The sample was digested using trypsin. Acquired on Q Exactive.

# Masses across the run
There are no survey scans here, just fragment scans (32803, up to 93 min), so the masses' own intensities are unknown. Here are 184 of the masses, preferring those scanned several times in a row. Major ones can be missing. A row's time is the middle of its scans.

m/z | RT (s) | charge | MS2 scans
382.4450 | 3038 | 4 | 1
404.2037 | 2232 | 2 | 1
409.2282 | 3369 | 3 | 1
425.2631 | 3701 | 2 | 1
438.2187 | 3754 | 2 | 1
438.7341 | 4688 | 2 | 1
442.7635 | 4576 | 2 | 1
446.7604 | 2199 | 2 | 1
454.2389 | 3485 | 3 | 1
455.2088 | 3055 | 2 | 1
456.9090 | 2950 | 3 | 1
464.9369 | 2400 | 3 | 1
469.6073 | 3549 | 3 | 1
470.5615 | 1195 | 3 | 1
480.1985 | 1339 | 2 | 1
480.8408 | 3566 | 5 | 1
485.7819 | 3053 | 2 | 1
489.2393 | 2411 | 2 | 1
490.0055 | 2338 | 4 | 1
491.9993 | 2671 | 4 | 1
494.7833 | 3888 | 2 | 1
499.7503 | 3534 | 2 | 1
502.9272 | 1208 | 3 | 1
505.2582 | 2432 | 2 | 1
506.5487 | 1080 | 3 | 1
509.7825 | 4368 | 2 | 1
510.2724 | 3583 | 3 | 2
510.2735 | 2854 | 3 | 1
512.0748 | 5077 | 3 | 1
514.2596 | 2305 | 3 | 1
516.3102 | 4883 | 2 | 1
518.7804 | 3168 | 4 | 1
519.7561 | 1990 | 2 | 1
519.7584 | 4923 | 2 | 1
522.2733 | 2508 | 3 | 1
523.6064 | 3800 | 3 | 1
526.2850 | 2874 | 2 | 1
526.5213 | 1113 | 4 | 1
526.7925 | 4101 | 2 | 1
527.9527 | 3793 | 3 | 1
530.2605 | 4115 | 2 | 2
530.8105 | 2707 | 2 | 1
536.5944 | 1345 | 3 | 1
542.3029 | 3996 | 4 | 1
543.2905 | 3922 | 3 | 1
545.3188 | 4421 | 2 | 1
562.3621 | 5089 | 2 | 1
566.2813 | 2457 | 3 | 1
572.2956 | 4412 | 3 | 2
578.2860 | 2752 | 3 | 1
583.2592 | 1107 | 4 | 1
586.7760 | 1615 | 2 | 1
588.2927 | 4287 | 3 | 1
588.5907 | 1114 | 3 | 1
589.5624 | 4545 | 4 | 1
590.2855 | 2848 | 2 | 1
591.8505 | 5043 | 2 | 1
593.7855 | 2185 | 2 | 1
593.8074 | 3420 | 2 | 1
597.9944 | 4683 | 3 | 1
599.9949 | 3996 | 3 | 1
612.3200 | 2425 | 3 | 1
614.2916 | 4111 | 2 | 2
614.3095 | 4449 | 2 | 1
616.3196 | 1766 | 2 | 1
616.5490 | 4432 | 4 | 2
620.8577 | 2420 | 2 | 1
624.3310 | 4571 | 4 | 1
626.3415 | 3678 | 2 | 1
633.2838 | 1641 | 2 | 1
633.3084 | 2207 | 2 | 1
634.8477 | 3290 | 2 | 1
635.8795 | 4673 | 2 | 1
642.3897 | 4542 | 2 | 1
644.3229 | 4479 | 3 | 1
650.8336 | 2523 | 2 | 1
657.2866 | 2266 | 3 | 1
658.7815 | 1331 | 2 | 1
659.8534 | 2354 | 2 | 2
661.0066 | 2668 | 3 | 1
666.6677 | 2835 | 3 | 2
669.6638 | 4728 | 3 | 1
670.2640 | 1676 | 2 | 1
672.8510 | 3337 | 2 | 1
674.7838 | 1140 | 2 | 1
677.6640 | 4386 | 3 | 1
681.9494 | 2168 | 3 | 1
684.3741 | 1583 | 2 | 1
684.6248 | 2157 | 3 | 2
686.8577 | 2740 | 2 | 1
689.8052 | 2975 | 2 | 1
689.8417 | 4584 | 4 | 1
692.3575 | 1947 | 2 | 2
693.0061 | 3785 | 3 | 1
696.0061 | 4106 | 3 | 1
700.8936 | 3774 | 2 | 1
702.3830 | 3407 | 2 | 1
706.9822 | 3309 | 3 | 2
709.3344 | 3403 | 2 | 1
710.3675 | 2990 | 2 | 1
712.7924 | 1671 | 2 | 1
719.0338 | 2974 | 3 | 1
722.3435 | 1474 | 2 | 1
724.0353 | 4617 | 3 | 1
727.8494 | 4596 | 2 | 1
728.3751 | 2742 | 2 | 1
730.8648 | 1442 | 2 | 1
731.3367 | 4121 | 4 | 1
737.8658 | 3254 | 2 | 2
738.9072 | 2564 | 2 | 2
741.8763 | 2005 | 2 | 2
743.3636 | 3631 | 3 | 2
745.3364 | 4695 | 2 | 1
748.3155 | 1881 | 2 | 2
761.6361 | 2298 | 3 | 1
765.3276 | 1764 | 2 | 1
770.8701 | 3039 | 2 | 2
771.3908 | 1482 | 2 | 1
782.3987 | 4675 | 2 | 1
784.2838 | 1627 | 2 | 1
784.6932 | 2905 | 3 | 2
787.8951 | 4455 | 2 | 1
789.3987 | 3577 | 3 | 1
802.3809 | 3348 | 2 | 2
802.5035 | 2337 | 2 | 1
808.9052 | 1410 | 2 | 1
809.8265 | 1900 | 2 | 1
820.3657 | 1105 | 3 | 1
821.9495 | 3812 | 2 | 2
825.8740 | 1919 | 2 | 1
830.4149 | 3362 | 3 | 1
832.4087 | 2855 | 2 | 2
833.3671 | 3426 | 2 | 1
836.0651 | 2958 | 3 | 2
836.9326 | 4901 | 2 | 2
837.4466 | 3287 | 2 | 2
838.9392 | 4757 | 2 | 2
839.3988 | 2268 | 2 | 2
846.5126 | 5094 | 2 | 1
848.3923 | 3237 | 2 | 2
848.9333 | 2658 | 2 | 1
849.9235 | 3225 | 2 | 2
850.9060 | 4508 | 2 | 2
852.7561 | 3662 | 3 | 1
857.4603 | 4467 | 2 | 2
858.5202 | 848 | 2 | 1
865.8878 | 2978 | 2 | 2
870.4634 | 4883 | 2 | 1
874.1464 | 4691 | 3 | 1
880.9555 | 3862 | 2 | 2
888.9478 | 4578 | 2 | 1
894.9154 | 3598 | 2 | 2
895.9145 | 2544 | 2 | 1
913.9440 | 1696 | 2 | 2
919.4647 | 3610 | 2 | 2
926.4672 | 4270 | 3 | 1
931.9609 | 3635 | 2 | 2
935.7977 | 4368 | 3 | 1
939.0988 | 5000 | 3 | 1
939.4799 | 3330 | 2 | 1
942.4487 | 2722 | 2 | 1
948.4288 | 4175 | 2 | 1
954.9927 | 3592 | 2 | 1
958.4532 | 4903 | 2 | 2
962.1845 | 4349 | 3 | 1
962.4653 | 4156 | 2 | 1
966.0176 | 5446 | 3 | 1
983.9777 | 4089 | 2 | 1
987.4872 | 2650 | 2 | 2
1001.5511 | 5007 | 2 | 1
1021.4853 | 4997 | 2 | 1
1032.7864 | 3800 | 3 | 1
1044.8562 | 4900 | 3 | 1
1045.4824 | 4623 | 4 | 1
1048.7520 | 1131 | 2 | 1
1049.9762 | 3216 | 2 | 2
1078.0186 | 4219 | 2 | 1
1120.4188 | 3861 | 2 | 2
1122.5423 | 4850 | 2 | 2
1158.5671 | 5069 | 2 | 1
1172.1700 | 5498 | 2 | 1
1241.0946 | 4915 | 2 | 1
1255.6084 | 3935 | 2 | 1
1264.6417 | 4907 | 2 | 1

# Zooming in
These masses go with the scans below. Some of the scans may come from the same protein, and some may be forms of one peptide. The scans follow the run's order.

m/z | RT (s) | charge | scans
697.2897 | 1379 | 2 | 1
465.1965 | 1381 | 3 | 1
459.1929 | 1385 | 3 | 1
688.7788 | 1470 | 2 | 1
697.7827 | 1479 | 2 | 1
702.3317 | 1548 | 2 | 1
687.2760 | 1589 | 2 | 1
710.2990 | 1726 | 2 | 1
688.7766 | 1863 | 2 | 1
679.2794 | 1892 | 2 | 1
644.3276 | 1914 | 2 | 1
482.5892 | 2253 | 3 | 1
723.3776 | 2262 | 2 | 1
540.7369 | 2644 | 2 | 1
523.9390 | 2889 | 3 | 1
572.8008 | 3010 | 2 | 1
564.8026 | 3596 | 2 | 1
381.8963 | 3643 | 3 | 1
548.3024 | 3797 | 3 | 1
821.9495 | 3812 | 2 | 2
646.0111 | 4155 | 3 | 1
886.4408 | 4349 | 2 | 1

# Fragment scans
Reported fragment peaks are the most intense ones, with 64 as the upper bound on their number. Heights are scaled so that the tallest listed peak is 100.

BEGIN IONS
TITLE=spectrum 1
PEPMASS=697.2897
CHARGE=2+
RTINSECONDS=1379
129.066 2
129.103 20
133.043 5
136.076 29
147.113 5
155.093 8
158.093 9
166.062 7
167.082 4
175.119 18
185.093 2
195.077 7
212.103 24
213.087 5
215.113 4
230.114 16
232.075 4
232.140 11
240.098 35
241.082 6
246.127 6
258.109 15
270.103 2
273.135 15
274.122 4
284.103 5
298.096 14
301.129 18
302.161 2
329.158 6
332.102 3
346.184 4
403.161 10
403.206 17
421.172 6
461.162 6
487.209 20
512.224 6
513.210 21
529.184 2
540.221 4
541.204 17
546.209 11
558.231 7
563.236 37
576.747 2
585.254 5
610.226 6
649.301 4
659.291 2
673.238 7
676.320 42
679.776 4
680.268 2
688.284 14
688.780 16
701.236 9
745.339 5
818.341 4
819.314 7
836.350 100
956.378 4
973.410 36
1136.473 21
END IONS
Ion assignments: 175.119 [y(1) +R]; 232.140 [y(2) +G]; 346.184 [y(3) +N]; 403.206 [y(4) +G]; 563.236 [y(5) +C[+57.0215]]; 676.320 [y(6) +I]; 836.350 [y(7) +C[+57.0215]]; 973.410 [y(8) +H]; 487.209 [y(8) 2+]; 1136.473 [y(9) +Y]; 258.109 [b(2) +QE]; 421.172 [b(3) +Y]; 558.231 [b(4) +H]; 158.093 [y(1)-NH3]; 215.113 [y(2)-NH3]; 329.158 [y(3)-NH3]; 546.209 [y(5)-NH3]; 659.291 [y(6)-NH3]; 956.378 [y(8)-NH3]; 240.098 [b(2)-H2O]; 241.082 [b(2)-NH3]; 403.161 [b(3)-H2O]; 540.221 [b(4)-H2O]; 541.204 [b(4)-NH3]; 701.236 [b(5)-NH3]; 230.114 [a(2)]; 688.284 [p-H2O 2+]; 688.780 [p-NH3 2+]; 246.127 [int C[+57.0215]I-CO]; 270.103 [int HC[+57.0215]-CO]; 273.135 [int YH-CO]; 274.122 [int C[+57.0215]I]; 298.096 [int HC[+57.0215]]; 301.129 [int YH]; 332.102 [int C[+57.0215]GN]; 461.162 [int YHC[+57.0215]]; 133.043 [C(cam) immonium]; 136.076 [Y immonium]
Candidate sequences:
1. QEYHC[+57.0215]IC[+57.0215]GNGR | 99%

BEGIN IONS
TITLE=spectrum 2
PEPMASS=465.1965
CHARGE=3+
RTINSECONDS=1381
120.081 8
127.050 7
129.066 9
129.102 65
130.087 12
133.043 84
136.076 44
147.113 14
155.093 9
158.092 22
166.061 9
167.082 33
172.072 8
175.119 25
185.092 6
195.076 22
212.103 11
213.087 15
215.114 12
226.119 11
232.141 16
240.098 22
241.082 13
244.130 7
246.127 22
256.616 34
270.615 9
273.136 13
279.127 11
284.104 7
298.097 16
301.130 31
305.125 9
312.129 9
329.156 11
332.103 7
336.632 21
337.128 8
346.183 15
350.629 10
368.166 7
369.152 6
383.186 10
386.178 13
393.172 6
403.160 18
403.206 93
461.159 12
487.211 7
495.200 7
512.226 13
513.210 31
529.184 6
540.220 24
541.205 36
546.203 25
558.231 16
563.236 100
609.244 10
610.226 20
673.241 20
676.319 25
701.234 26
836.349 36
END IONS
The same neutral mass as scan 1, in a different charge state and at about the same time. The peaks in common include that scan's y(1), y(2), y(3), y(4), y(5), y(6), y(7) and y(8) 2+.
Ion assignments: 175.119 [y(1) +R]; 232.141 [y(2) +G]; 346.183 [y(3) +N]; 403.206 [y(4) +G]; 563.236 [y(5) +C[+57.0215]]; 676.319 [y(6) +I]; 836.349 [y(7) +C[+57.0215]]; 487.211 [y(8) 2+ +H]; 558.231 [b(4)]; 158.092 [y(1)-NH3]; 215.114 [y(2)-NH3]; 329.156 [y(3)-NH3]; 386.178 [y(4)-NH3]; 240.098 [b(2)-H2O]; 241.082 [b(2)-NH3]; 403.160 [b(3)-H2O]; 540.220 [b(4)-H2O]; 541.205 [b(4)-NH3]; 270.615 [b(4)-H2O 2+]; 701.234 [b(5)-NH3]; 350.629 [b(5)-H2O 2+]; 172.072 [int GN]; 273.136 [int YH-CO]; 298.097 [int HC[+57.0215]]; 301.130 [int YH]; 332.103 [int C[+57.0215]GN]; 461.159 [int YHC[+57.0215]]; 133.043 [C(cam) immonium]; 136.076 [Y immonium]
Candidate sequences:
1. QEYHC[+57.0215]IC[+57.0215]GNGR | 99%

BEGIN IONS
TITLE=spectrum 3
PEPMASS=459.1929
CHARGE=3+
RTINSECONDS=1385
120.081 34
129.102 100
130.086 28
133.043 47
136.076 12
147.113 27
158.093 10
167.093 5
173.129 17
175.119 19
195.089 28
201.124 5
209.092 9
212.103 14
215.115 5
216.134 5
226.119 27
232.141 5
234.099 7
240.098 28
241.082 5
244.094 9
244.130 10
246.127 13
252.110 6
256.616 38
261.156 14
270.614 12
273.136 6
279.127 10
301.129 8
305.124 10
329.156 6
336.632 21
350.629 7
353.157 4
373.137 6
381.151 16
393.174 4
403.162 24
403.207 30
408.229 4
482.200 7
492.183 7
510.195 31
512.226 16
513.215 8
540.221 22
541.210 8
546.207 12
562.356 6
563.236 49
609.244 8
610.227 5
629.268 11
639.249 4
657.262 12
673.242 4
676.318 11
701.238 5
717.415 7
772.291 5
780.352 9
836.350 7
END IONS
Relative to scan 1, the neutral mass is about 18.01 Da lighter. Recurring here: that scan's y(1), y(2), y(4), y(5), y(6) and y(7). Moved by the same mass: that scan's b(2) to 240.098, b(3) to 403.162, b(4) to 540.221.
Ion assignments: 175.119 [y(1) +R]; 232.141 [y(2) +G]; 403.207 [y(4) +GN]; 563.236 [y(5) +C[+57.0215]]; 676.318 [y(6) +I]; 836.350 [y(7) +C[+57.0215]]; 240.098 [b(2) +QE[-18.0106]]; 403.162 [b(3) +Y]; 540.221 [b(4) +H]; 270.614 [b(4) 2+]; 350.629 [b(5) 2+ +C[+57.0215]]; 158.093 [y(1)-NH3]; 215.115 [y(2)-NH3]; 329.156 [y(3)-NH3]; 546.207 [y(5)-NH3]; 212.103 [a(2)]; 512.226 [a(4)]; 133.043 [C(cam) immonium]; 136.076 [Y immonium]
Candidate sequences:
1. QE[-18.0106]YHC[+57.0215]IC[+57.0215]GNGR | 60%
2. none of these | 40%

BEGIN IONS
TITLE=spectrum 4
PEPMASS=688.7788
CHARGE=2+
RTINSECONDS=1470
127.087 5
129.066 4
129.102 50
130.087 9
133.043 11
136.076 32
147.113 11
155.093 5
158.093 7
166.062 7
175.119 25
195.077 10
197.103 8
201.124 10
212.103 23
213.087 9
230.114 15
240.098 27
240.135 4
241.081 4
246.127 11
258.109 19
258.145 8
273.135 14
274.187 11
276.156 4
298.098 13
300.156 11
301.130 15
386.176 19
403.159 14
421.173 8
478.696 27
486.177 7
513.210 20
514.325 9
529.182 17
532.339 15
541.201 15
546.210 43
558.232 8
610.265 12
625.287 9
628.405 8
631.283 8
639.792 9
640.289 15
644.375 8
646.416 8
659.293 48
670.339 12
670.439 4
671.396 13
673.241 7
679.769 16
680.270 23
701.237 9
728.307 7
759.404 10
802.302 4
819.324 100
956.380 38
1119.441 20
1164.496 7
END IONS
Relative to scan 1, the neutral mass is about 17.02 Da lighter. The peaks in common include scan 1's b(2), b(3), b(4) and y(1). Moved by the same mass: that scan's y(4) to 386.176, y(5) to 546.210, y(6) to 659.293, y(7) to 819.324, y(8) to 956.380.
Ion assignments: 175.119 [y(1) +R]; 386.176 [y(4) +GN[-17.0265]G]; 546.210 [y(5) +C[+57.0215]]; 659.293 [y(6) +I]; 819.324 [y(7) +C[+57.0215]]; 956.380 [y(8) +H]; 478.696 [y(8) 2+]; 1119.441 [y(9) +Y]; 258.109 [b(2) +QE]; 421.173 [b(3) +Y]; 558.232 [b(4) +H]; 158.093 [y(1)-NH3]; 529.182 [y(5)-NH3]; 802.302 [y(7)-NH3]; 240.098 [b(2)-H2O]; 241.081 [b(2)-NH3]; 403.159 [b(3)-H2O]; 541.201 [b(4)-NH3]; 701.237 [b(5)-NH3]; 230.114 [a(2)]; 679.769 [p-H2O 2+]; 680.270 [p-NH3 2+]; 273.135 [int YH-CO]; 298.098 [int HC[+57.0215]]; 301.130 [int YH]; 133.043 [C(cam) immonium]; 136.076 [Y immonium]
Candidate sequences:
1. QEYHC[+57.0215]IC[+57.0215]GN[-17.0265]GR | 70%
2. none of these | 30%

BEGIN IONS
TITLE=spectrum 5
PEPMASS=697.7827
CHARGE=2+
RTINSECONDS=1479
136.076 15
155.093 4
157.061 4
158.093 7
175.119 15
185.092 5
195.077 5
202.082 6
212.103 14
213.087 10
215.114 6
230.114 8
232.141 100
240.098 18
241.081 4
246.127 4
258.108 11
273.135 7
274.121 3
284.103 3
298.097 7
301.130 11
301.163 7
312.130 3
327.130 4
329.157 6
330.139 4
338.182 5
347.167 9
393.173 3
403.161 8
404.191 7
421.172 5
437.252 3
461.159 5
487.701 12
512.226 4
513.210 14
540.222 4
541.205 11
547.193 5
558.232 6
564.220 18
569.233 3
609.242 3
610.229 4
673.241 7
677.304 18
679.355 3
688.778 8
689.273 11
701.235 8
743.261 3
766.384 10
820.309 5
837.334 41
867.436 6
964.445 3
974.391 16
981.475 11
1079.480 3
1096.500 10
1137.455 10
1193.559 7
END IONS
Compared with scan 2, this peptide measures about 0.98 Da heavier. Shared peaks include that scan's b(4), y(1) and y(2). Moved by the same mass: that scan's y(3) to 347.167, y(4) to 404.191, y(5) to 564.220, y(6) to 677.304, y(7) to 837.334.
Ion assignments: 175.119 [y(1) +R]; 232.141 [y(2) +G]; 347.167 [y(3) +N[+0.9840]]; 404.191 [y(4) +G]; 564.220 [y(5) +C[+57.0215]]; 677.304 [y(6) +I]; 837.334 [y(7) +C[+57.0215]]; 974.391 [y(8) +H]; 487.701 [y(8) 2+]; 1137.455 [y(9) +Y]; 569.233 [y(9) 2+]; 258.108 [b(2) +QE]; 421.172 [b(3) +Y]; 558.232 [b(4) +H]; 158.093 [y(1)-NH3]; 215.114 [y(2)-NH3]; 329.157 [y(3)-H2O]; 330.139 [y(3)-NH3]; 547.193 [y(5)-NH3]; 820.309 [y(7)-NH3]; 240.098 [b(2)-H2O]; 241.081 [b(2)-NH3]; 403.161 [b(3)-H2O]; 540.222 [b(4)-H2O]; 541.205 [b(4)-NH3]; 701.235 [b(5)-NH3]; 230.114 [a(2)]; 393.173 [a(3)]; 688.778 [p-H2O 2+]; 689.273 [p-NH3 2+]; 246.127 [int C[+57.0215]I-CO]; 273.135 [int YH-CO]; 274.121 [int C[+57.0215]I]; 298.097 [int HC[+57.0215]]; 301.130 [int YH]; 461.159 [int YHC[+57.0215]]; 136.076 [Y immonium]
Candidate sequences:
1. QEYHC[+57.0215]IC[+57.0215]GN[+0.9840]GR | 99%

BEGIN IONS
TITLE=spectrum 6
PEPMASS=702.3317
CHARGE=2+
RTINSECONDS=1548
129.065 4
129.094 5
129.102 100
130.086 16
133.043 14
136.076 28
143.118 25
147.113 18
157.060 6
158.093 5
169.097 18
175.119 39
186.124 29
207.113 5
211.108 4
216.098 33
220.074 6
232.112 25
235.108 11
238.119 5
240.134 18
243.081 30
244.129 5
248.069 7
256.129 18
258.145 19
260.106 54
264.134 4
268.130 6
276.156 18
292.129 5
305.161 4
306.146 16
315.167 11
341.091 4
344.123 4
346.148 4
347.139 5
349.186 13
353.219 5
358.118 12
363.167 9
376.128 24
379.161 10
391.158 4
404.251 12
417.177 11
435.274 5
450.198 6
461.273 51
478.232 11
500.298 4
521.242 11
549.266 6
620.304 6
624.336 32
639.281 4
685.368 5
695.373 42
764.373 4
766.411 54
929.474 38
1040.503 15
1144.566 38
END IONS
Ion assignments: 147.113 [y(1) +K]; 276.156 [y(2) +E]; 404.251 [y(3) +K]; 461.273 [y(4) +G]; 624.336 [y(5) +Y]; 695.373 [y(6) +A]; 766.411 [y(7) +A]; 929.474 [y(8) +Y]; 1144.566 [y(10) +SQ]; 260.106 [b(2) +VC[+57.0215]]; 347.139 [b(3) +S]; 129.102 [y(1)-H2O]; 130.086 [y(1)-NH3]; 258.145 [y(2)-H2O]; 1040.503 [y(9)-NH3]; 232.112 [a(2)]; 186.124 [int GK]; 207.113 [int YA-CO]; 216.098 [int SQ]; 220.074 [int C[+57.0215]S-CO]; 235.108 [int YA]; 248.069 [int C[+57.0215]S]; 264.134 [int QY-CO]; 292.129 [int QY]; 306.146 [int YAA]; 315.167 [int GKE]; 349.186 [int YGK]; 358.118 [int C[+57.0215]SQ-H2O]; 363.167 [int QYA]; 376.128 [int C[+57.0215]SQ]; 379.161 [int SQY]; 450.198 [int SQYA]; 478.232 [int YGKE]; 133.043 [C(cam) immonium]; 136.076 [Y immonium]
Candidate sequences:
1. VC[+57.0215]SQYAAYGKEK | 99%

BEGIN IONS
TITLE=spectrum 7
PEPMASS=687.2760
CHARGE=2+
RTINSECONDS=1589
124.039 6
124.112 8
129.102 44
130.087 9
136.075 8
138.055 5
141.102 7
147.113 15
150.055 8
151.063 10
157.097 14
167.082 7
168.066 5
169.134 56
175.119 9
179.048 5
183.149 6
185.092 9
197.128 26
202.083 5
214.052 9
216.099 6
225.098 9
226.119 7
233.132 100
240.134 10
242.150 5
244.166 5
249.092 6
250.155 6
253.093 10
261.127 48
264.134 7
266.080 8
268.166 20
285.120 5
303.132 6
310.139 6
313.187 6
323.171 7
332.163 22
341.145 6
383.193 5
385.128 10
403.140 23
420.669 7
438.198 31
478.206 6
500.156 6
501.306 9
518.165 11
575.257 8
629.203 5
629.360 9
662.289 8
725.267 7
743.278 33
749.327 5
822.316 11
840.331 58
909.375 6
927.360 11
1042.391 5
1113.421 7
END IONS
Ion assignments: 179.048 [y(1) +C[+57.0215]]; 266.080 [y(2) +S]; 403.140 [y(3) +H]; 518.165 [y(4) +D]; 743.278 [y(6) +PQ]; 840.331 [y(7) +P]; 420.669 [y(7) 2+]; 927.360 [y(8) +S]; 1042.391 [y(9) +D]; 1113.421 [y(10) +A]; 261.127 [b(2) +M[+15.9949]L]; 332.163 [b(3) +A]; 385.128 [y(3)-H2O]; 500.156 [y(4)-H2O]; 629.203 [y(5)-NH3]; 725.267 [y(6)-H2O]; 822.316 [y(7)-H2O]; 197.128 [b(2)-CH4SO]; 268.166 [b(3)-CH4SO]; 383.193 [b(4)-CH4SO]; 233.132 [a(2)]; 157.097 [int SP-CO]; 167.082 [int SP-H2O]; 185.092 [int SP]; 225.098 [int HS]; 226.119 [int PQ]; 253.093 [int DH]; 323.171 [int PPQ]; 341.145 [int PQD]; 438.198 [int PPQD]; 478.206 [int PQDH]; 575.257 [int PPQDH]; 662.289 [int PPQDHS]
Candidate sequences:
1. M[+15.9949]LADSPPQDHSC[+57.0215] | 99%

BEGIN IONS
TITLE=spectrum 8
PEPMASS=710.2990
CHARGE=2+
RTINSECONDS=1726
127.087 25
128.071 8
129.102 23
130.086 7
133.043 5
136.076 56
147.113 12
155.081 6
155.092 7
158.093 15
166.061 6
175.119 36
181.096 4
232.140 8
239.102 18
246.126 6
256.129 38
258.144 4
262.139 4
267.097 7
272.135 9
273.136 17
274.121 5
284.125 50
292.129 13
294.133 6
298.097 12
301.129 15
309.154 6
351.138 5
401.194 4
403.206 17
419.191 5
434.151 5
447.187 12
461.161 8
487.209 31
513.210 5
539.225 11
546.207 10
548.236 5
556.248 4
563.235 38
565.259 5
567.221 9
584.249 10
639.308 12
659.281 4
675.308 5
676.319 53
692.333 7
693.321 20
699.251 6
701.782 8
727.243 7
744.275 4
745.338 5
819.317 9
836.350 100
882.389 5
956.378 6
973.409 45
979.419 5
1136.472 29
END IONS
Compared with scan 2, the neutral mass is about 26.02 Da heavier. Shared peaks include scan 2's y(1), y(2), y(4), y(5), y(6), y(7) and y(8) 2+. Shifted by that mass: scan 2's b(4) to 584.249.
Ion assignments: 175.119 [y(1) +R]; 232.140 [y(2) +G]; 403.206 [y(4) +GN]; 563.235 [y(5) +C[+57.0215]]; 676.319 [y(6) +I]; 836.350 [y(7) +C[+57.0215]]; 973.409 [y(8) +H]; 487.209 [y(8) 2+]; 1136.472 [y(9) +Y]; 155.081 [b(1) +[+26.0157]-Q]; 284.125 [b(2) +E]; 447.187 [b(3) +Y]; 584.249 [b(4) +H]; 744.275 [b(5) +C[+57.0215]]; 158.093 [y(1)-NH3]; 546.207 [y(5)-NH3]; 819.317 [y(7)-NH3]; 956.378 [y(8)-NH3]; 267.097 [b(2)-NH3]; 567.221 [b(4)-NH3]; 727.243 [b(5)-NH3]; 127.087 [a(1)]; 256.129 [a(2)]; 419.191 [a(3)]; 556.248 [a(4)]; 701.782 [p-NH3 2+]; 246.126 [int C[+57.0215]I-CO]; 273.136 [int YH-CO]; 274.121 [int C[+57.0215]I]; 298.097 [int HC[+57.0215]]; 301.129 [int YH]; 434.151 [int C[+57.0215]IC[+57.0215]]; 461.161 [int YHC[+57.0215]]; 133.043 [C(cam) immonium]; 136.076 [Y immonium]
Candidate sequences:
1. [+26.0157]-QEYHC[+57.0215]IC[+57.0215]GNGR | 90%

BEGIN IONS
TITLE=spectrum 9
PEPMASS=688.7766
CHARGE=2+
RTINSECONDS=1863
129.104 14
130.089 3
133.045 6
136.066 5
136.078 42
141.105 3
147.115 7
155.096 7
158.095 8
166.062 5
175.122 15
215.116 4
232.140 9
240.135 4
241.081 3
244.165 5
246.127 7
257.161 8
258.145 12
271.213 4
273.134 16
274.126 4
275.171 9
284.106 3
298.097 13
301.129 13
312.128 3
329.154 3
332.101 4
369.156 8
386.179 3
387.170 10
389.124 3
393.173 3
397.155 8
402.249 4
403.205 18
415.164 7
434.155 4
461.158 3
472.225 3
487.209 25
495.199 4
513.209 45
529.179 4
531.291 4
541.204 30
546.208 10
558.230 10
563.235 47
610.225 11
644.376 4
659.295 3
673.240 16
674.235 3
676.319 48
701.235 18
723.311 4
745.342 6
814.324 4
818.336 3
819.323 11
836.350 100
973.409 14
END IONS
Compared with scan 1, this peptide measures about 17.03 Da lighter. The peaks in common include scan 1's y(2), y(4), y(5), y(6), y(7), y(8) and y(8) 2+. Shifted by that mass: that scan's b(2) to 241.081, b(4) to 541.204.
Ion assignments: 232.140 [y(2) +GR]; 403.205 [y(4) +GN]; 563.235 [y(5) +C[+57.0215]]; 676.319 [y(6) +I]; 836.350 [y(7) +C[+57.0215]]; 973.409 [y(8) +H]; 487.209 [y(8) 2+]; 241.081 [b(2) +[-17.0265]-QE]; 541.204 [b(4) +YH]; 701.235 [b(5) +C[+57.0215]]; 814.324 [b(6) +I]; 158.095 [y(1)-NH3]; 215.116 [y(2)-NH3]; 329.154 [y(3)-NH3]; 386.179 [y(4)-NH3]; 546.208 [y(5)-NH3]; 659.295 [y(6)-NH3]; 819.323 [y(7)-NH3]; 513.209 [a(4)]; 673.240 [a(5)]; 273.134 [int YH-CO]; 298.097 [int HC[+57.0215]]; 301.129 [int YH]; 332.101 [int C[+57.0215]GN]; 389.124 [int C[+57.0215]GNG]; 434.155 [int C[+57.0215]IC[+57.0215]]; 461.158 [int YHC[+57.0215]]; 136.078 [Y immonium]
Candidate sequences:
1. [-17.0265]-QEYHC[+57.0215]IC[+57.0215]GNGR | 99%

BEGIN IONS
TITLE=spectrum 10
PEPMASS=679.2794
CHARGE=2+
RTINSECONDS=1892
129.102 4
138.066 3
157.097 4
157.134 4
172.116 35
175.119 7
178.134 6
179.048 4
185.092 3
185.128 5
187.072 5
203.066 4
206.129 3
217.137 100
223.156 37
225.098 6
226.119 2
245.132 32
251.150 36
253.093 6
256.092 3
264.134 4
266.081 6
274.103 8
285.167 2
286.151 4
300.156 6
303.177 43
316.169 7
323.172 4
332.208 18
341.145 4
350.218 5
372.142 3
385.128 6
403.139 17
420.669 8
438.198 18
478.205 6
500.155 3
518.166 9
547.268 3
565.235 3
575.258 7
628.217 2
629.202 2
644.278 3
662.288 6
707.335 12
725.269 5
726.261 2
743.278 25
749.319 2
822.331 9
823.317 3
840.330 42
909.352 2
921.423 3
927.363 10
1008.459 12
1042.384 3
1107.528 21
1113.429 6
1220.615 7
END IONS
Against scan 7, this peptide measures about 15.99 Da lighter. Recurring here: scan 7's y(3), y(4), y(6), y(7), y(7) 2+, y(8), y(9) and y(10). Shifted by that mass: scan 7's b(2) to 245.132, b(3) to 316.169.
Ion assignments: 179.048 [y(1) +C[+57.0215]]; 266.081 [y(2) +S]; 403.139 [y(3) +H]; 518.166 [y(4) +D]; 743.278 [y(6) +PQ]; 372.142 [y(6) 2+]; 840.330 [y(7) +P]; 420.669 [y(7) 2+]; 927.363 [y(8) +S]; 1042.384 [y(9) +D]; 1113.429 [y(10) +A]; 245.132 [b(2) +ML]; 316.169 [b(3) +A]; 385.128 [y(3)-H2O]; 500.155 [y(4)-H2O]; 628.217 [y(5)-H2O]; 629.202 [y(5)-NH3]; 725.269 [y(6)-H2O]; 909.352 [y(8)-H2O]; 217.137 [a(2)]; 157.097 [int SP-CO]; 157.134 [int LA-CO]; 185.092 [int SP]; 185.128 [int LA]; 187.072 [int AD]; 203.066 [int DS]; 225.098 [int HS]; 226.119 [int PQ]; 253.093 [int DH]; 256.092 [int ADS-H2O]; 274.103 [int ADS]; 300.156 [int LAD]; 323.172 [int PPQ]; 341.145 [int PQD]; 438.198 [int PPQD]; 478.205 [int PQDH]; 565.235 [int PQDHS]; 575.258 [int PPQDH]; 662.288 [int PPQDHS]
Candidate sequences:
1. MLADSPPQDHSC[+57.0215] | 99%

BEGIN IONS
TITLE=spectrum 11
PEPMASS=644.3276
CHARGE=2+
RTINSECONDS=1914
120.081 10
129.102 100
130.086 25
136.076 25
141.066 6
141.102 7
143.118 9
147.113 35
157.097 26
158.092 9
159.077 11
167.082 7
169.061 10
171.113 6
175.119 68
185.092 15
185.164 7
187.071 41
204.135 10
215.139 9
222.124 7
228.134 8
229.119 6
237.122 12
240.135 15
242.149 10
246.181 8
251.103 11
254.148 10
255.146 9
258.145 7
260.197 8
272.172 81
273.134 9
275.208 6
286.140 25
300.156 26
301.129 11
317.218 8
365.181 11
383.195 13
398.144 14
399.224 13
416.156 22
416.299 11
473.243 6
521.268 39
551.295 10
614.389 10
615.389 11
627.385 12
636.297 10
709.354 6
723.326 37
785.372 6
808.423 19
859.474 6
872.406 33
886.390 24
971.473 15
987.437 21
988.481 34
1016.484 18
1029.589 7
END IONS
Ion assignments: 175.119 [y(1) +R]; 272.172 [y(2) +P]; 551.295 [y(9) 2+]; 187.071 [b(2) +GE]; 300.156 [b(3) +I]; 399.224 [b(4) +V]; 1016.484 [b(9)]; 158.092 [y(1)-NH3]; 255.146 [y(2)-NH3]; 785.372 [y(6)-NH3]; 872.406 [y(7)-NH3]; 971.473 [y(8)-NH3]; 169.061 [b(2)-H2O]; 159.077 [a(2)]
Candidate sequences:
1. GEIVSMNREPR | 99%

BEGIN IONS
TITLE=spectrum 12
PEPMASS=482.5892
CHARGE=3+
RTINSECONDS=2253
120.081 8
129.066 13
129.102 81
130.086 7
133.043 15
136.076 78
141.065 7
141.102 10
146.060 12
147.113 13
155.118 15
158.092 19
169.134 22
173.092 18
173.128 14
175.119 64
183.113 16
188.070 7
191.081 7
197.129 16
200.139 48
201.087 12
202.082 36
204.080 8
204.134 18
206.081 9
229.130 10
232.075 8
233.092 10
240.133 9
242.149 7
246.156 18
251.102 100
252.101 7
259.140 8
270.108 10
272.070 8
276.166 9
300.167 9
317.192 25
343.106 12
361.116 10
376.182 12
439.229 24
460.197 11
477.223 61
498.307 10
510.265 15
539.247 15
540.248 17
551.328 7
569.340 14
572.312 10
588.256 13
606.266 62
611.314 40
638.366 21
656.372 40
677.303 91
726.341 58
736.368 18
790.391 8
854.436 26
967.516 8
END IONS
Ion assignments: 175.119 [y(1) +R]; 246.156 [y(2) +A]; 317.192 [y(3) +A]; 477.223 [y(4) +C[+57.0215]]; 606.266 [y(5) +E]; 677.303 [y(6) +A]; 790.391 [y(7) +I]; 498.307 [b(5)]; 569.340 [b(6) +A]; 656.372 [b(7) +S]; 158.092 [y(1)-NH3]; 229.130 [y(2)-NH3]; 300.167 [y(3)-NH3]; 460.197 [y(4)-NH3]; 588.256 [y(5)-H2O]; 240.133 [b(2)-NH3]; 120.081 [b(2)-H2O 2+]; 551.328 [b(6)-H2O]; 276.166 [b(6)-H2O 2+]; 638.366 [b(7)-H2O]; 242.149 [int LGA]; 343.106 [int AEC[+57.0215]-H2O]; 361.116 [int AEC[+57.0215]]; 133.043 [C(cam) immonium]
Candidate sequences:
1. KQLGAASIAEC[+57.0215]AAR | 99%

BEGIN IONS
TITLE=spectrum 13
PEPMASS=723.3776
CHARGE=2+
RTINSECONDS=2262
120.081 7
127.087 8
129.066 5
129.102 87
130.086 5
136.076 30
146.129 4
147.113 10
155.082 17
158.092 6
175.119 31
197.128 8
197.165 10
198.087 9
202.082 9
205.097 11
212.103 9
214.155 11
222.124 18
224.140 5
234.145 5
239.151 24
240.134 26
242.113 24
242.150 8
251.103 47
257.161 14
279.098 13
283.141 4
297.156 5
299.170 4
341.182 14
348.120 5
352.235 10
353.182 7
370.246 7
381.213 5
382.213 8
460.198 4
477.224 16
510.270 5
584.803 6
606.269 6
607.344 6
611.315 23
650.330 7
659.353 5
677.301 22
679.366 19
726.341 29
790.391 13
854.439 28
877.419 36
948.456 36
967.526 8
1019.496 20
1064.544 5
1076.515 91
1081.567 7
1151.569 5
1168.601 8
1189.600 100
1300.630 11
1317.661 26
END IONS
The same neutral mass as scan 12, at another charge and at about the same time. The peaks in common include that scan's y(1), y(4), y(5), y(6) and y(7).
Ion assignments: 175.119 [y(1) +R]; 477.224 [y(4) +C[+57.0215]AA]; 606.269 [y(5) +E]; 677.301 [y(6) +A]; 790.391 [y(7) +I]; 877.419 [y(8) +S]; 948.456 [y(9) +A]; 1019.496 [y(10) +A]; 1076.515 [y(11) +G]; 1189.600 [y(12) +L]; 1317.661 [y(13) +Q]; 257.161 [b(2) +KQ]; 370.246 [b(3) +L]; 158.092 [y(1)-NH3]; 460.198 [y(4)-NH3]; 1300.630 [y(13)-NH3]; 650.330 [y(13)-H2O 2+]; 239.151 [b(2)-H2O]; 240.134 [b(2)-NH3]; 352.235 [b(3)-H2O]; 129.066 [int GA]; 214.155 [int QL-CO]; 242.150 [int QL]; 299.170 [int QLG]
Candidate sequences:
1. KQLGAASIAEC[+57.0215]AAR | 99%
Looks chimeric with: DYSNLKDTAYTR (2+, m/z 723.85): 279.098 [b(2)]; 510.270 [y(4)]; 611.315 [y(5)]; 726.341 [y(6)]; 854.439 [y(7)]; 967.526 [y(8)]; 1081.567 [y(9)]; 1168.601 [y(10)]

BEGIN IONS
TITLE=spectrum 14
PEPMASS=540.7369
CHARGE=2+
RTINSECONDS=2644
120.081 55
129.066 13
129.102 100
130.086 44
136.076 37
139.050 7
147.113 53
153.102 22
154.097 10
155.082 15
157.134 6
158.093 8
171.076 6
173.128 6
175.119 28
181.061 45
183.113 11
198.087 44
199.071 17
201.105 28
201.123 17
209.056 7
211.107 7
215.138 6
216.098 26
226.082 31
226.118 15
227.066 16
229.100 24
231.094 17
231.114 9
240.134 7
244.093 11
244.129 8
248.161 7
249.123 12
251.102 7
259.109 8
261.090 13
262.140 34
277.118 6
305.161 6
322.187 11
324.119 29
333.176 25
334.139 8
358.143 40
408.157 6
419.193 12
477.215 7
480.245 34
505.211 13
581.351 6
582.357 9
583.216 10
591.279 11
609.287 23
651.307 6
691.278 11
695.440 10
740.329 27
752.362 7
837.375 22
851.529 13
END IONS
Ion assignments: 147.113 [y(1) +K]; 262.140 [y(2) +D]; 333.176 [y(3) +A]; 480.245 [y(4) +F]; 609.287 [y(5) +E]; 740.329 [y(6) +M]; 837.375 [y(7) +P]; 419.193 [y(7) 2+]; 244.093 [b(2) +QD]; 129.102 [y(1)-H2O]; 130.086 [y(1)-NH3]; 244.129 [y(2)-H2O]; 591.279 [y(5)-H2O]; 226.082 [b(2)-H2O]; 227.066 [b(2)-NH3]; 324.119 [b(3)-NH3]; 583.216 [b(5)-H2O]; 216.098 [a(2)]; 334.139 [int FAD]; 358.143 [int PME]; 408.157 [int MEF]; 505.211 [int PMEF]; 691.278 [int PMEFAD]; 120.081 [F immonium]
Candidate sequences:
1. QDPMEFADK | 99%

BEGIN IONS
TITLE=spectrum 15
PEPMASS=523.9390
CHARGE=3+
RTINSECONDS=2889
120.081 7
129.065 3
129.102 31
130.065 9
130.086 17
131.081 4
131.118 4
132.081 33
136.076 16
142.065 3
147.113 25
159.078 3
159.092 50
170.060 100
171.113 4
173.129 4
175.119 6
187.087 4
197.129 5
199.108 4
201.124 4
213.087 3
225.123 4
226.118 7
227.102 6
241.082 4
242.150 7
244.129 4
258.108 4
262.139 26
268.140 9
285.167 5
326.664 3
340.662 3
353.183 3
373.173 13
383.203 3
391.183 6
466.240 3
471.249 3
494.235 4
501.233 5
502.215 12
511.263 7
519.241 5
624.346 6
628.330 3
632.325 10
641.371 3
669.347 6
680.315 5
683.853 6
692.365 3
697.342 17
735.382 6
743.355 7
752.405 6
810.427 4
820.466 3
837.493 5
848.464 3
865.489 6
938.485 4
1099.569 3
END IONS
Ion assignments: 147.113 [y(1) +K]; 262.139 [y(2) +D]; 391.183 [y(3) +E]; 519.241 [y(4) +Q]; 632.325 [y(5) +L]; 1099.569 [y(9)]; 628.330 [y(10) 2+ +R]; 692.365 [y(11) 2+ +Q]; 471.249 [b(3) +WQR]; 697.342 [b(5) +PE]; 810.427 [b(6) +I]; 938.485 [b(7) +Q]; 129.102 [y(1)-H2O]; 130.086 [y(1)-NH3]; 244.129 [y(2)-H2O]; 373.173 [y(3)-H2O]; 501.233 [y(4)-H2O]; 502.215 [y(4)-NH3]; 743.355 [y(6)-NH3]; 683.853 [y(11)-NH3 2+]; 680.315 [b(5)-NH3]; 340.662 [b(5)-NH3 2+]; 669.347 [a(5)]; 199.108 [int PE-CO]; 227.102 [int PE]; 242.150 [int IQ]; 258.108 [int QE]; 285.167 [int QR]; 383.203 [int RPE]; 511.263 [int QRPE]; 159.092 [W immonium]
Candidate sequences:
1. WQRPEIQLQEDK | 99%

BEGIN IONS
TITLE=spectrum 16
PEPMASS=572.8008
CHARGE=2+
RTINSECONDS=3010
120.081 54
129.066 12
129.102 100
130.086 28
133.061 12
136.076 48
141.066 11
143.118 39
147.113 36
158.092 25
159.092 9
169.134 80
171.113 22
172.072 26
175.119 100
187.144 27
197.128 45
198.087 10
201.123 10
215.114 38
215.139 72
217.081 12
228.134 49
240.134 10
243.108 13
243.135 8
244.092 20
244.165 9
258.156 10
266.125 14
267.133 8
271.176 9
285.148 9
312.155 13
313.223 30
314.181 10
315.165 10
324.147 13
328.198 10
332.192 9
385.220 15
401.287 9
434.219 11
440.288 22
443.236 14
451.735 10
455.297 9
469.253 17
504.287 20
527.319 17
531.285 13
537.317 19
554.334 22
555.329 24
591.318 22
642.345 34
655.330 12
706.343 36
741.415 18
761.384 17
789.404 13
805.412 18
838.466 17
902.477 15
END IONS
Ion assignments: 147.113 [y(1) +K]; 504.287 [y(4) +PM[+15.9949]L]; 591.318 [y(5) +S]; 706.343 [y(6) +D]; 805.412 [y(7) +V]; 902.477 [y(8) +P]; 451.735 [y(8) 2+]; 243.135 [b(2) +EL]; 129.102 [y(1)-H2O]; 130.086 [y(1)-NH3]; 440.288 [y(4)-CH4SO]; 527.319 [y(5)-CH4SO]; 642.345 [y(6)-CH4SO]; 741.415 [y(7)-CH4SO]; 838.466 [y(8)-CH4SO]; 215.139 [a(2)]
Candidate sequences:
1. ELPVDSPM[+15.9949]LK | 99%

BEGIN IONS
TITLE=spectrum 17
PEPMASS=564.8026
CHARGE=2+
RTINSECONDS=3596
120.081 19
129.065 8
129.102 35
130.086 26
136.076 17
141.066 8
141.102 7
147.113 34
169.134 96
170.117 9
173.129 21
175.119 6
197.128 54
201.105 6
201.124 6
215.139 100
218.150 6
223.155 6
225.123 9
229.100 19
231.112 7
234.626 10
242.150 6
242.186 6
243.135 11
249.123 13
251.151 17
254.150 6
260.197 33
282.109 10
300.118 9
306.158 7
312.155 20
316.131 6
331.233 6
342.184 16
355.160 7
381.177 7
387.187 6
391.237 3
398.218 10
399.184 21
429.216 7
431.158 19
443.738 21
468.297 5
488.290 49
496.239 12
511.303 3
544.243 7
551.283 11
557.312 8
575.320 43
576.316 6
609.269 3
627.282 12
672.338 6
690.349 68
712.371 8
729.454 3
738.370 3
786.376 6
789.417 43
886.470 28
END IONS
Against scan 16, the neutral mass is about 16.00 Da lighter. Recurring here: scan 16's b(2) and y(1). Moved by the same mass: scan 16's y(4) to 488.290, y(5) to 575.320, y(6) to 690.349, y(7) to 789.417, y(8) to 886.470.
Ion assignments: 147.113 [y(1) +K]; 260.197 [y(2) +L]; 391.237 [y(3) +M]; 488.290 [y(4) +P]; 575.320 [y(5) +S]; 690.349 [y(6) +D]; 789.417 [y(7) +V]; 886.470 [y(8) +P]; 443.738 [y(8) 2+]; 243.135 [b(2) +EL]; 738.370 [b(7)]; 129.102 [y(1)-H2O]; 130.086 [y(1)-NH3]; 242.186 [y(2)-H2O]; 557.312 [y(5)-H2O]; 672.338 [y(6)-H2O]; 225.123 [b(2)-H2O]; 215.139 [a(2)]; 169.134 [int PV-CO]; 197.128 [int PV]; 201.105 [int PM-CO]; 229.100 [int PM]; 282.109 [int DSP-H2O]; 300.118 [int DSP]; 312.155 [int PVD]; 316.131 [int SPM]; 342.184 [int PML]; 399.184 [int PVDS]; 429.216 [int SPML]; 431.158 [int DSPM]; 496.239 [int PVDSP]; 627.282 [int PVDSPM]
Candidate sequences:
1. ELPVDSPMLK | 99%

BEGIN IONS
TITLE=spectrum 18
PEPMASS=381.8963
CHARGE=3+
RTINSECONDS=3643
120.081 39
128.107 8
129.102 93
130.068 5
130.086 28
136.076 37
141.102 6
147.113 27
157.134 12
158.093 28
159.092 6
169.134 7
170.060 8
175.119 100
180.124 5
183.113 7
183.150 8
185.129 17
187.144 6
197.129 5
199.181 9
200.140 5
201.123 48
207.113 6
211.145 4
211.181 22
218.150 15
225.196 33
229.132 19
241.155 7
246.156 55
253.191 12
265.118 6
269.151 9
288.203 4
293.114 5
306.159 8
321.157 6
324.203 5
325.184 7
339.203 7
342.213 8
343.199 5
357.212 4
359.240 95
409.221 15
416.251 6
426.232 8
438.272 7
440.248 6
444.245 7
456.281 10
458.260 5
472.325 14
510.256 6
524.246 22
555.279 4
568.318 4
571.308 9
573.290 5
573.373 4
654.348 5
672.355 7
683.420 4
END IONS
Ion assignments: 175.119 [y(1) +R]; 246.156 [y(2) +A]; 359.240 [y(3) +L]; 180.124 [y(3) 2+]; 472.325 [y(4) +L]; 573.373 [y(5) +T]; 357.212 [b(3) +DLK]; 456.281 [b(4) +V]; 571.308 [b(5) +D]; 672.355 [b(6) +T]; 158.093 [y(1)-NH3]; 229.132 [y(2)-NH3]; 342.213 [y(3)-NH3]; 339.203 [b(3)-H2O]; 438.272 [b(4)-H2O]; 654.348 [b(6)-H2O]; 201.123 [a(2)]; 157.134 [int LA-CO]; 185.129 [int LA]; 343.199 [int KVD]; 444.245 [int KVDT]
Candidate sequences:
1. DLKVDTLLAR | 99%

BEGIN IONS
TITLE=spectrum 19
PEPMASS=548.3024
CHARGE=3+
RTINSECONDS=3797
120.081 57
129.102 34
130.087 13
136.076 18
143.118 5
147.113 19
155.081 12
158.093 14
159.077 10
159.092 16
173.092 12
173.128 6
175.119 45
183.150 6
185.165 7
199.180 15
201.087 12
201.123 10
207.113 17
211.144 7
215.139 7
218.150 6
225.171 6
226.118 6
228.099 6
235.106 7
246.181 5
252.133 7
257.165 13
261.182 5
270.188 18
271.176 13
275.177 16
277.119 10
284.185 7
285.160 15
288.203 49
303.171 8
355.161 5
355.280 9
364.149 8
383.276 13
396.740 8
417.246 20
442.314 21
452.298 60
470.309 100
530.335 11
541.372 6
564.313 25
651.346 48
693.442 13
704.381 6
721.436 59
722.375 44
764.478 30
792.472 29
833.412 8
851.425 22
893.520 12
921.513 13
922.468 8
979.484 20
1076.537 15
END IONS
Ion assignments: 175.119 [y(1) +R]; 288.203 [y(2) +L]; 417.246 [y(3) +E]; 564.313 [y(4) +F]; 651.346 [y(5) +S]; 851.425 [y(7) +EA]; 922.468 [y(8) +A]; 979.484 [y(9) +G]; 1076.537 [y(10) +P]; 383.276 [b(3) +RLL]; 470.309 [b(4) +S]; 284.185 [b(5) 2+ +P]; 721.436 [b(7) +PG]; 792.472 [b(8) +A]; 396.740 [b(8) 2+]; 921.513 [b(9) +E]; 158.093 [y(1)-NH3]; 271.176 [y(2)-NH3]; 833.412 [y(7)-H2O]; 452.298 [b(4)-H2O]; 275.177 [b(5)-H2O 2+]; 355.280 [a(3)]; 442.314 [a(4)]; 693.442 [a(7)]; 764.478 [a(8)]; 893.520 [a(9)]; 155.081 [int PG]; 159.077 [int AS]; 173.092 [int AE-CO]; 173.128 [int LS-CO]; 201.087 [int AE]; 201.123 [int LS]; 207.113 [int SF-CO]; 226.118 [int PGA]; 235.106 [int SF]; 252.133 [int PPG]; 277.119 [int FE]; 355.161 [int PGAE]; 364.149 [int SFE]; 120.081 [F immonium]
Candidate sequences:
1. RLLSPPGAEASFELR | 99%

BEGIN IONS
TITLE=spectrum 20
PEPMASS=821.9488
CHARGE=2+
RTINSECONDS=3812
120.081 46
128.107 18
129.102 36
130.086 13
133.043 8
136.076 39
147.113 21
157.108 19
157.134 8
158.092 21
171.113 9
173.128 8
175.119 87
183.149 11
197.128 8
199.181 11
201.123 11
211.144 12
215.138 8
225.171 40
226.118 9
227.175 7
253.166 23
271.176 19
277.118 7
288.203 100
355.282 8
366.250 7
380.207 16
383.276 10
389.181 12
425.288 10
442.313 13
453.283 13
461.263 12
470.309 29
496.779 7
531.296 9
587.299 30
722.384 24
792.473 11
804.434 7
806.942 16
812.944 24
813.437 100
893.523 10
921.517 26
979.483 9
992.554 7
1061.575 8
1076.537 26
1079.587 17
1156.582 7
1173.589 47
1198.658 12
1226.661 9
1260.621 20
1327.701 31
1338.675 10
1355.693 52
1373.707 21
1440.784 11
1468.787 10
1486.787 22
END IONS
Same neutral mass as scan 19, at another charge and at about the same time. Shared peaks include scan 19's b(3), b(4), b(8), b(9), y(1), y(2), y(9) and y(10).
Ion assignments: 175.119 [y(1) +R]; 288.203 [y(2) +L]; 722.384 [y(6)]; 979.483 [y(9) +GAE]; 1076.537 [y(10) +P]; 1173.589 [y(11) +P]; 587.299 [y(11) 2+]; 1260.621 [y(12) +S]; 1373.707 [y(13) +L]; 1486.787 [y(14) +L]; 383.276 [b(3) +RLL]; 470.309 [b(4) +S]; 792.473 [b(8)]; 921.517 [b(9) +E]; 461.263 [b(9) 2+]; 992.554 [b(10) +A]; 496.779 [b(10) 2+]; 1079.587 [b(11) +S]; 1226.661 [b(12) +F]; 1355.693 [b(13) +E]; 1468.787 [b(14) +L]; 157.108 [y(1)-H2O]; 158.092 [y(1)-NH3]; 271.176 [y(2)-NH3]; 253.166 [b(2)-NH3]; 366.250 [b(3)-NH3]; 453.283 [b(4)-NH3]; 1061.575 [b(11)-H2O]; 531.296 [b(11)-H2O 2+]; 1338.675 [b(13)-NH3]; 355.282 [a(3)]; 442.313 [a(4)]; 893.523 [a(9)]; 1198.658 [a(12)]; 1327.701 [a(13)]; 1440.784 [a(14)]; 812.944 [p-H2O 2+]; 813.437 [p-NH3 2+]; 173.128 [int LS-CO]; 199.181 [int LL-CO]; 201.123 [int LS]; 226.118 [int PGA]; 227.175 [int LL]; 277.118 [int FE]; 120.081 [F immonium]
Candidate sequences:
1. RLLSPPGAEASFELR | 99%

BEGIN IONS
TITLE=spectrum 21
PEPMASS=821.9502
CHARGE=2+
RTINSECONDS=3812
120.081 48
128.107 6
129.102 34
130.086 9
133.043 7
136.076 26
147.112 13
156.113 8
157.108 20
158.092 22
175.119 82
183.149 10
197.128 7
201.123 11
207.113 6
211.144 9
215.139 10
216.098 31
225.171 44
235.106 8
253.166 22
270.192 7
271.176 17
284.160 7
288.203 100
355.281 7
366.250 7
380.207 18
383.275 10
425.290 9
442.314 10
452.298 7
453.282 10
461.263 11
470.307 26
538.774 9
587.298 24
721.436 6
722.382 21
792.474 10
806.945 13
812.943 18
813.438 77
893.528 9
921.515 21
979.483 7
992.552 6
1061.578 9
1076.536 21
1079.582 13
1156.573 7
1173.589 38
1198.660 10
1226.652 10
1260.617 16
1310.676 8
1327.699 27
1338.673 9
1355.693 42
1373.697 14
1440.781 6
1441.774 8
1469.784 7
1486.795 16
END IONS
The same neutral mass as scan 19, at another charge and at about the same time. Recurring here: that scan's b(4), b(7), b(8), b(9), y(1), y(2), y(9) and y(10).
Ion assignments: 175.119 [y(1) +R]; 288.203 [y(2) +L]; 722.382 [y(6)]; 979.483 [y(9) +GAE]; 1076.536 [y(10) +P]; 538.774 [y(10) 2+]; 1173.589 [y(11) +P]; 587.298 [y(11) 2+]; 1260.617 [y(12) +S]; 1373.697 [y(13) +L]; 1486.795 [y(14) +L]; 270.192 [b(2) +RL]; 383.275 [b(3) +L]; 470.307 [b(4) +S]; 721.436 [b(7) +PPG]; 792.474 [b(8) +A]; 921.515 [b(9) +E]; 461.263 [b(9) 2+]; 992.552 [b(10) +A]; 1079.582 [b(11) +S]; 1226.652 [b(12) +F]; 1355.693 [b(13) +E]; 157.108 [y(1)-H2O]; 158.092 [y(1)-NH3]; 271.176 [y(2)-NH3]; 253.166 [b(2)-NH3]; 366.250 [b(3)-NH3]; 452.298 [b(4)-H2O]; 453.282 [b(4)-NH3]; 1061.578 [b(11)-H2O]; 1338.673 [b(13)-NH3]; 355.281 [a(3)]; 442.314 [a(4)]; 1198.660 [a(12)]; 1327.699 [a(13)]; 812.943 [p-H2O 2+]; 813.438 [p-NH3 2+]; 201.123 [int LS]; 207.113 [int SF-CO]; 235.106 [int SF]; 120.081 [F immonium]
Candidate sequences:
1. RLLSPPGAEASFELR | 99%

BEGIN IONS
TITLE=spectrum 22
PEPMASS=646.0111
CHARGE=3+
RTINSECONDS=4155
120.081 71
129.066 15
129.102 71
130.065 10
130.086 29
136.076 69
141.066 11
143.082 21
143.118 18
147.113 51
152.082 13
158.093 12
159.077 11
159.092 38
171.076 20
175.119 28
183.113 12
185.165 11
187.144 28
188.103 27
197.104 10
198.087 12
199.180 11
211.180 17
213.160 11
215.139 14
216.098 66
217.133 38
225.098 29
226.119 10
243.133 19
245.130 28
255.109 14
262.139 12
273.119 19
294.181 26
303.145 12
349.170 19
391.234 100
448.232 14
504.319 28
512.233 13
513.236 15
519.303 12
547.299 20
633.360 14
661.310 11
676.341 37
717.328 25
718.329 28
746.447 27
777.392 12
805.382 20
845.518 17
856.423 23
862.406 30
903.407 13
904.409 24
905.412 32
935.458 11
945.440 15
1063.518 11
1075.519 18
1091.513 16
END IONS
Ion assignments: 147.113 [y(1) +K]; 294.181 [y(2) +F]; 391.234 [y(3) +P]; 504.319 [y(4) +L]; 633.360 [y(5) +E]; 746.447 [y(6) +L]; 845.518 [y(7) +V]; 448.232 [b(3) +YRQ]; 547.299 [b(4) +V]; 676.341 [b(5) +E]; 805.382 [b(6) +E]; 862.406 [b(7) +G]; 1091.513 [b(9) +TQ]; 129.102 [y(1)-H2O]; 130.086 [y(1)-NH3]; 303.145 [b(2)-NH3]; 945.440 [b(8)-H2O]; 519.303 [a(4)]; 777.392 [a(6)]; 1063.518 [a(9)]; 120.081 [F immonium]; 136.076 [Y immonium]
Candidate sequences:
1. YRQVEEGTQVLELPFK | 99%

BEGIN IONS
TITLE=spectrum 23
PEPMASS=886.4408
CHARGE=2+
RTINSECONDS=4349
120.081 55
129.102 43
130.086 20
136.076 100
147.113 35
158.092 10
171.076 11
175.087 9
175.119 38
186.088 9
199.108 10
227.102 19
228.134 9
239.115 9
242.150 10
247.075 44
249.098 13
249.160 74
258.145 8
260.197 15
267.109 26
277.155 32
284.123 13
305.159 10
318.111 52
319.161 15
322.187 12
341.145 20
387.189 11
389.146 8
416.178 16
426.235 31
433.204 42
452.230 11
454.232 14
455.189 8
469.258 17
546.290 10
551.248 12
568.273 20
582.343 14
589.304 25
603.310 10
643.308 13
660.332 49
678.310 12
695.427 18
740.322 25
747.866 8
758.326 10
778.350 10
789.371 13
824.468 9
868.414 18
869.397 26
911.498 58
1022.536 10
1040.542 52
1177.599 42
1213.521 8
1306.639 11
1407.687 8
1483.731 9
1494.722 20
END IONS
Ion assignments: 175.119 [y(1) +R]; 322.187 [y(2) +F]; 469.258 [y(3) +F]; 582.343 [y(4) +L]; 695.427 [y(5) +L]; 824.468 [y(6) +E]; 911.498 [y(7) +S]; 1040.542 [y(8) +E]; 1177.599 [y(9) +H]; 589.304 [y(9) 2+]; 1306.639 [y(10) +E]; 1407.687 [y(11) +T]; 1494.722 [y(12) +S]; 747.866 [y(12) 2+]; 277.155 [b(2) +YL]; 158.092 [y(1)-NH3]; 305.159 [y(2)-NH3]; 452.230 [y(3)-NH3]; 1022.536 [y(8)-H2O]; 249.160 [a(2)]; 239.115 [int EH-CO]; 249.098 [int EH-H2O]; 267.109 [int EH]; 455.189 [int STEH]; 120.081 [F immonium]; 136.076 [Y immonium]
Candidate sequences:
1. YLSTEHESELLFFR as its M+1 isotope | 99%

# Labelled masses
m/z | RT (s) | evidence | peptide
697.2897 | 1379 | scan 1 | QEYHC[+57.0215]IC[+57.0215]GNGR
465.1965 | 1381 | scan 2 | QEYHC[+57.0215]IC[+57.0215]GNGR
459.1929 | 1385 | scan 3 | QE[-18.0106]YHC[+57.0215]IC[+57.0215]GNGR (uncertain)
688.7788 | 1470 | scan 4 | QEYHC[+57.0215]IC[+57.0215]GN[-17.0265]GR (uncertain)
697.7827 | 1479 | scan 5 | QEYHC[+57.0215]IC[+57.0215]GN[+0.9840]GR
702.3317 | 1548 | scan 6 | VC[+57.0215]SQYAAYGKEK
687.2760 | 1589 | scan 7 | M[+15.9949]LADSPPQDHSC[+57.0215]
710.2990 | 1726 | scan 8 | [+26.0157]-QEYHC[+57.0215]IC[+57.0215]GNGR
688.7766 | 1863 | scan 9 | [-17.0265]-QEYHC[+57.0215]IC[+57.0215]GNGR
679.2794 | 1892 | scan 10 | MLADSPPQDHSC[+57.0215]
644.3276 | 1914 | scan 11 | GEIVSMNREPR
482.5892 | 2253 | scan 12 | KQLGAASIAEC[+57.0215]AAR
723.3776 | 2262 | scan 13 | KQLGAASIAEC[+57.0215]AAR
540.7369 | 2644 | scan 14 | QDPMEFADK
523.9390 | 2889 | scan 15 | WQRPEIQLQEDK
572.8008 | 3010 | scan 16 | ELPVDSPM[+15.9949]LK
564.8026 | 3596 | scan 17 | ELPVDSPMLK
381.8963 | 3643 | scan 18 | DLKVDTLLAR
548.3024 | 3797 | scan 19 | RLLSPPGAEASFELR
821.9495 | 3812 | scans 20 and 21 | RLLSPPGAEASFELR
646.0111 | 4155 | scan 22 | YRQVEEGTQVLELPFK
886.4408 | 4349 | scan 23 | YLSTEHESELLFFR as its M+1 isotope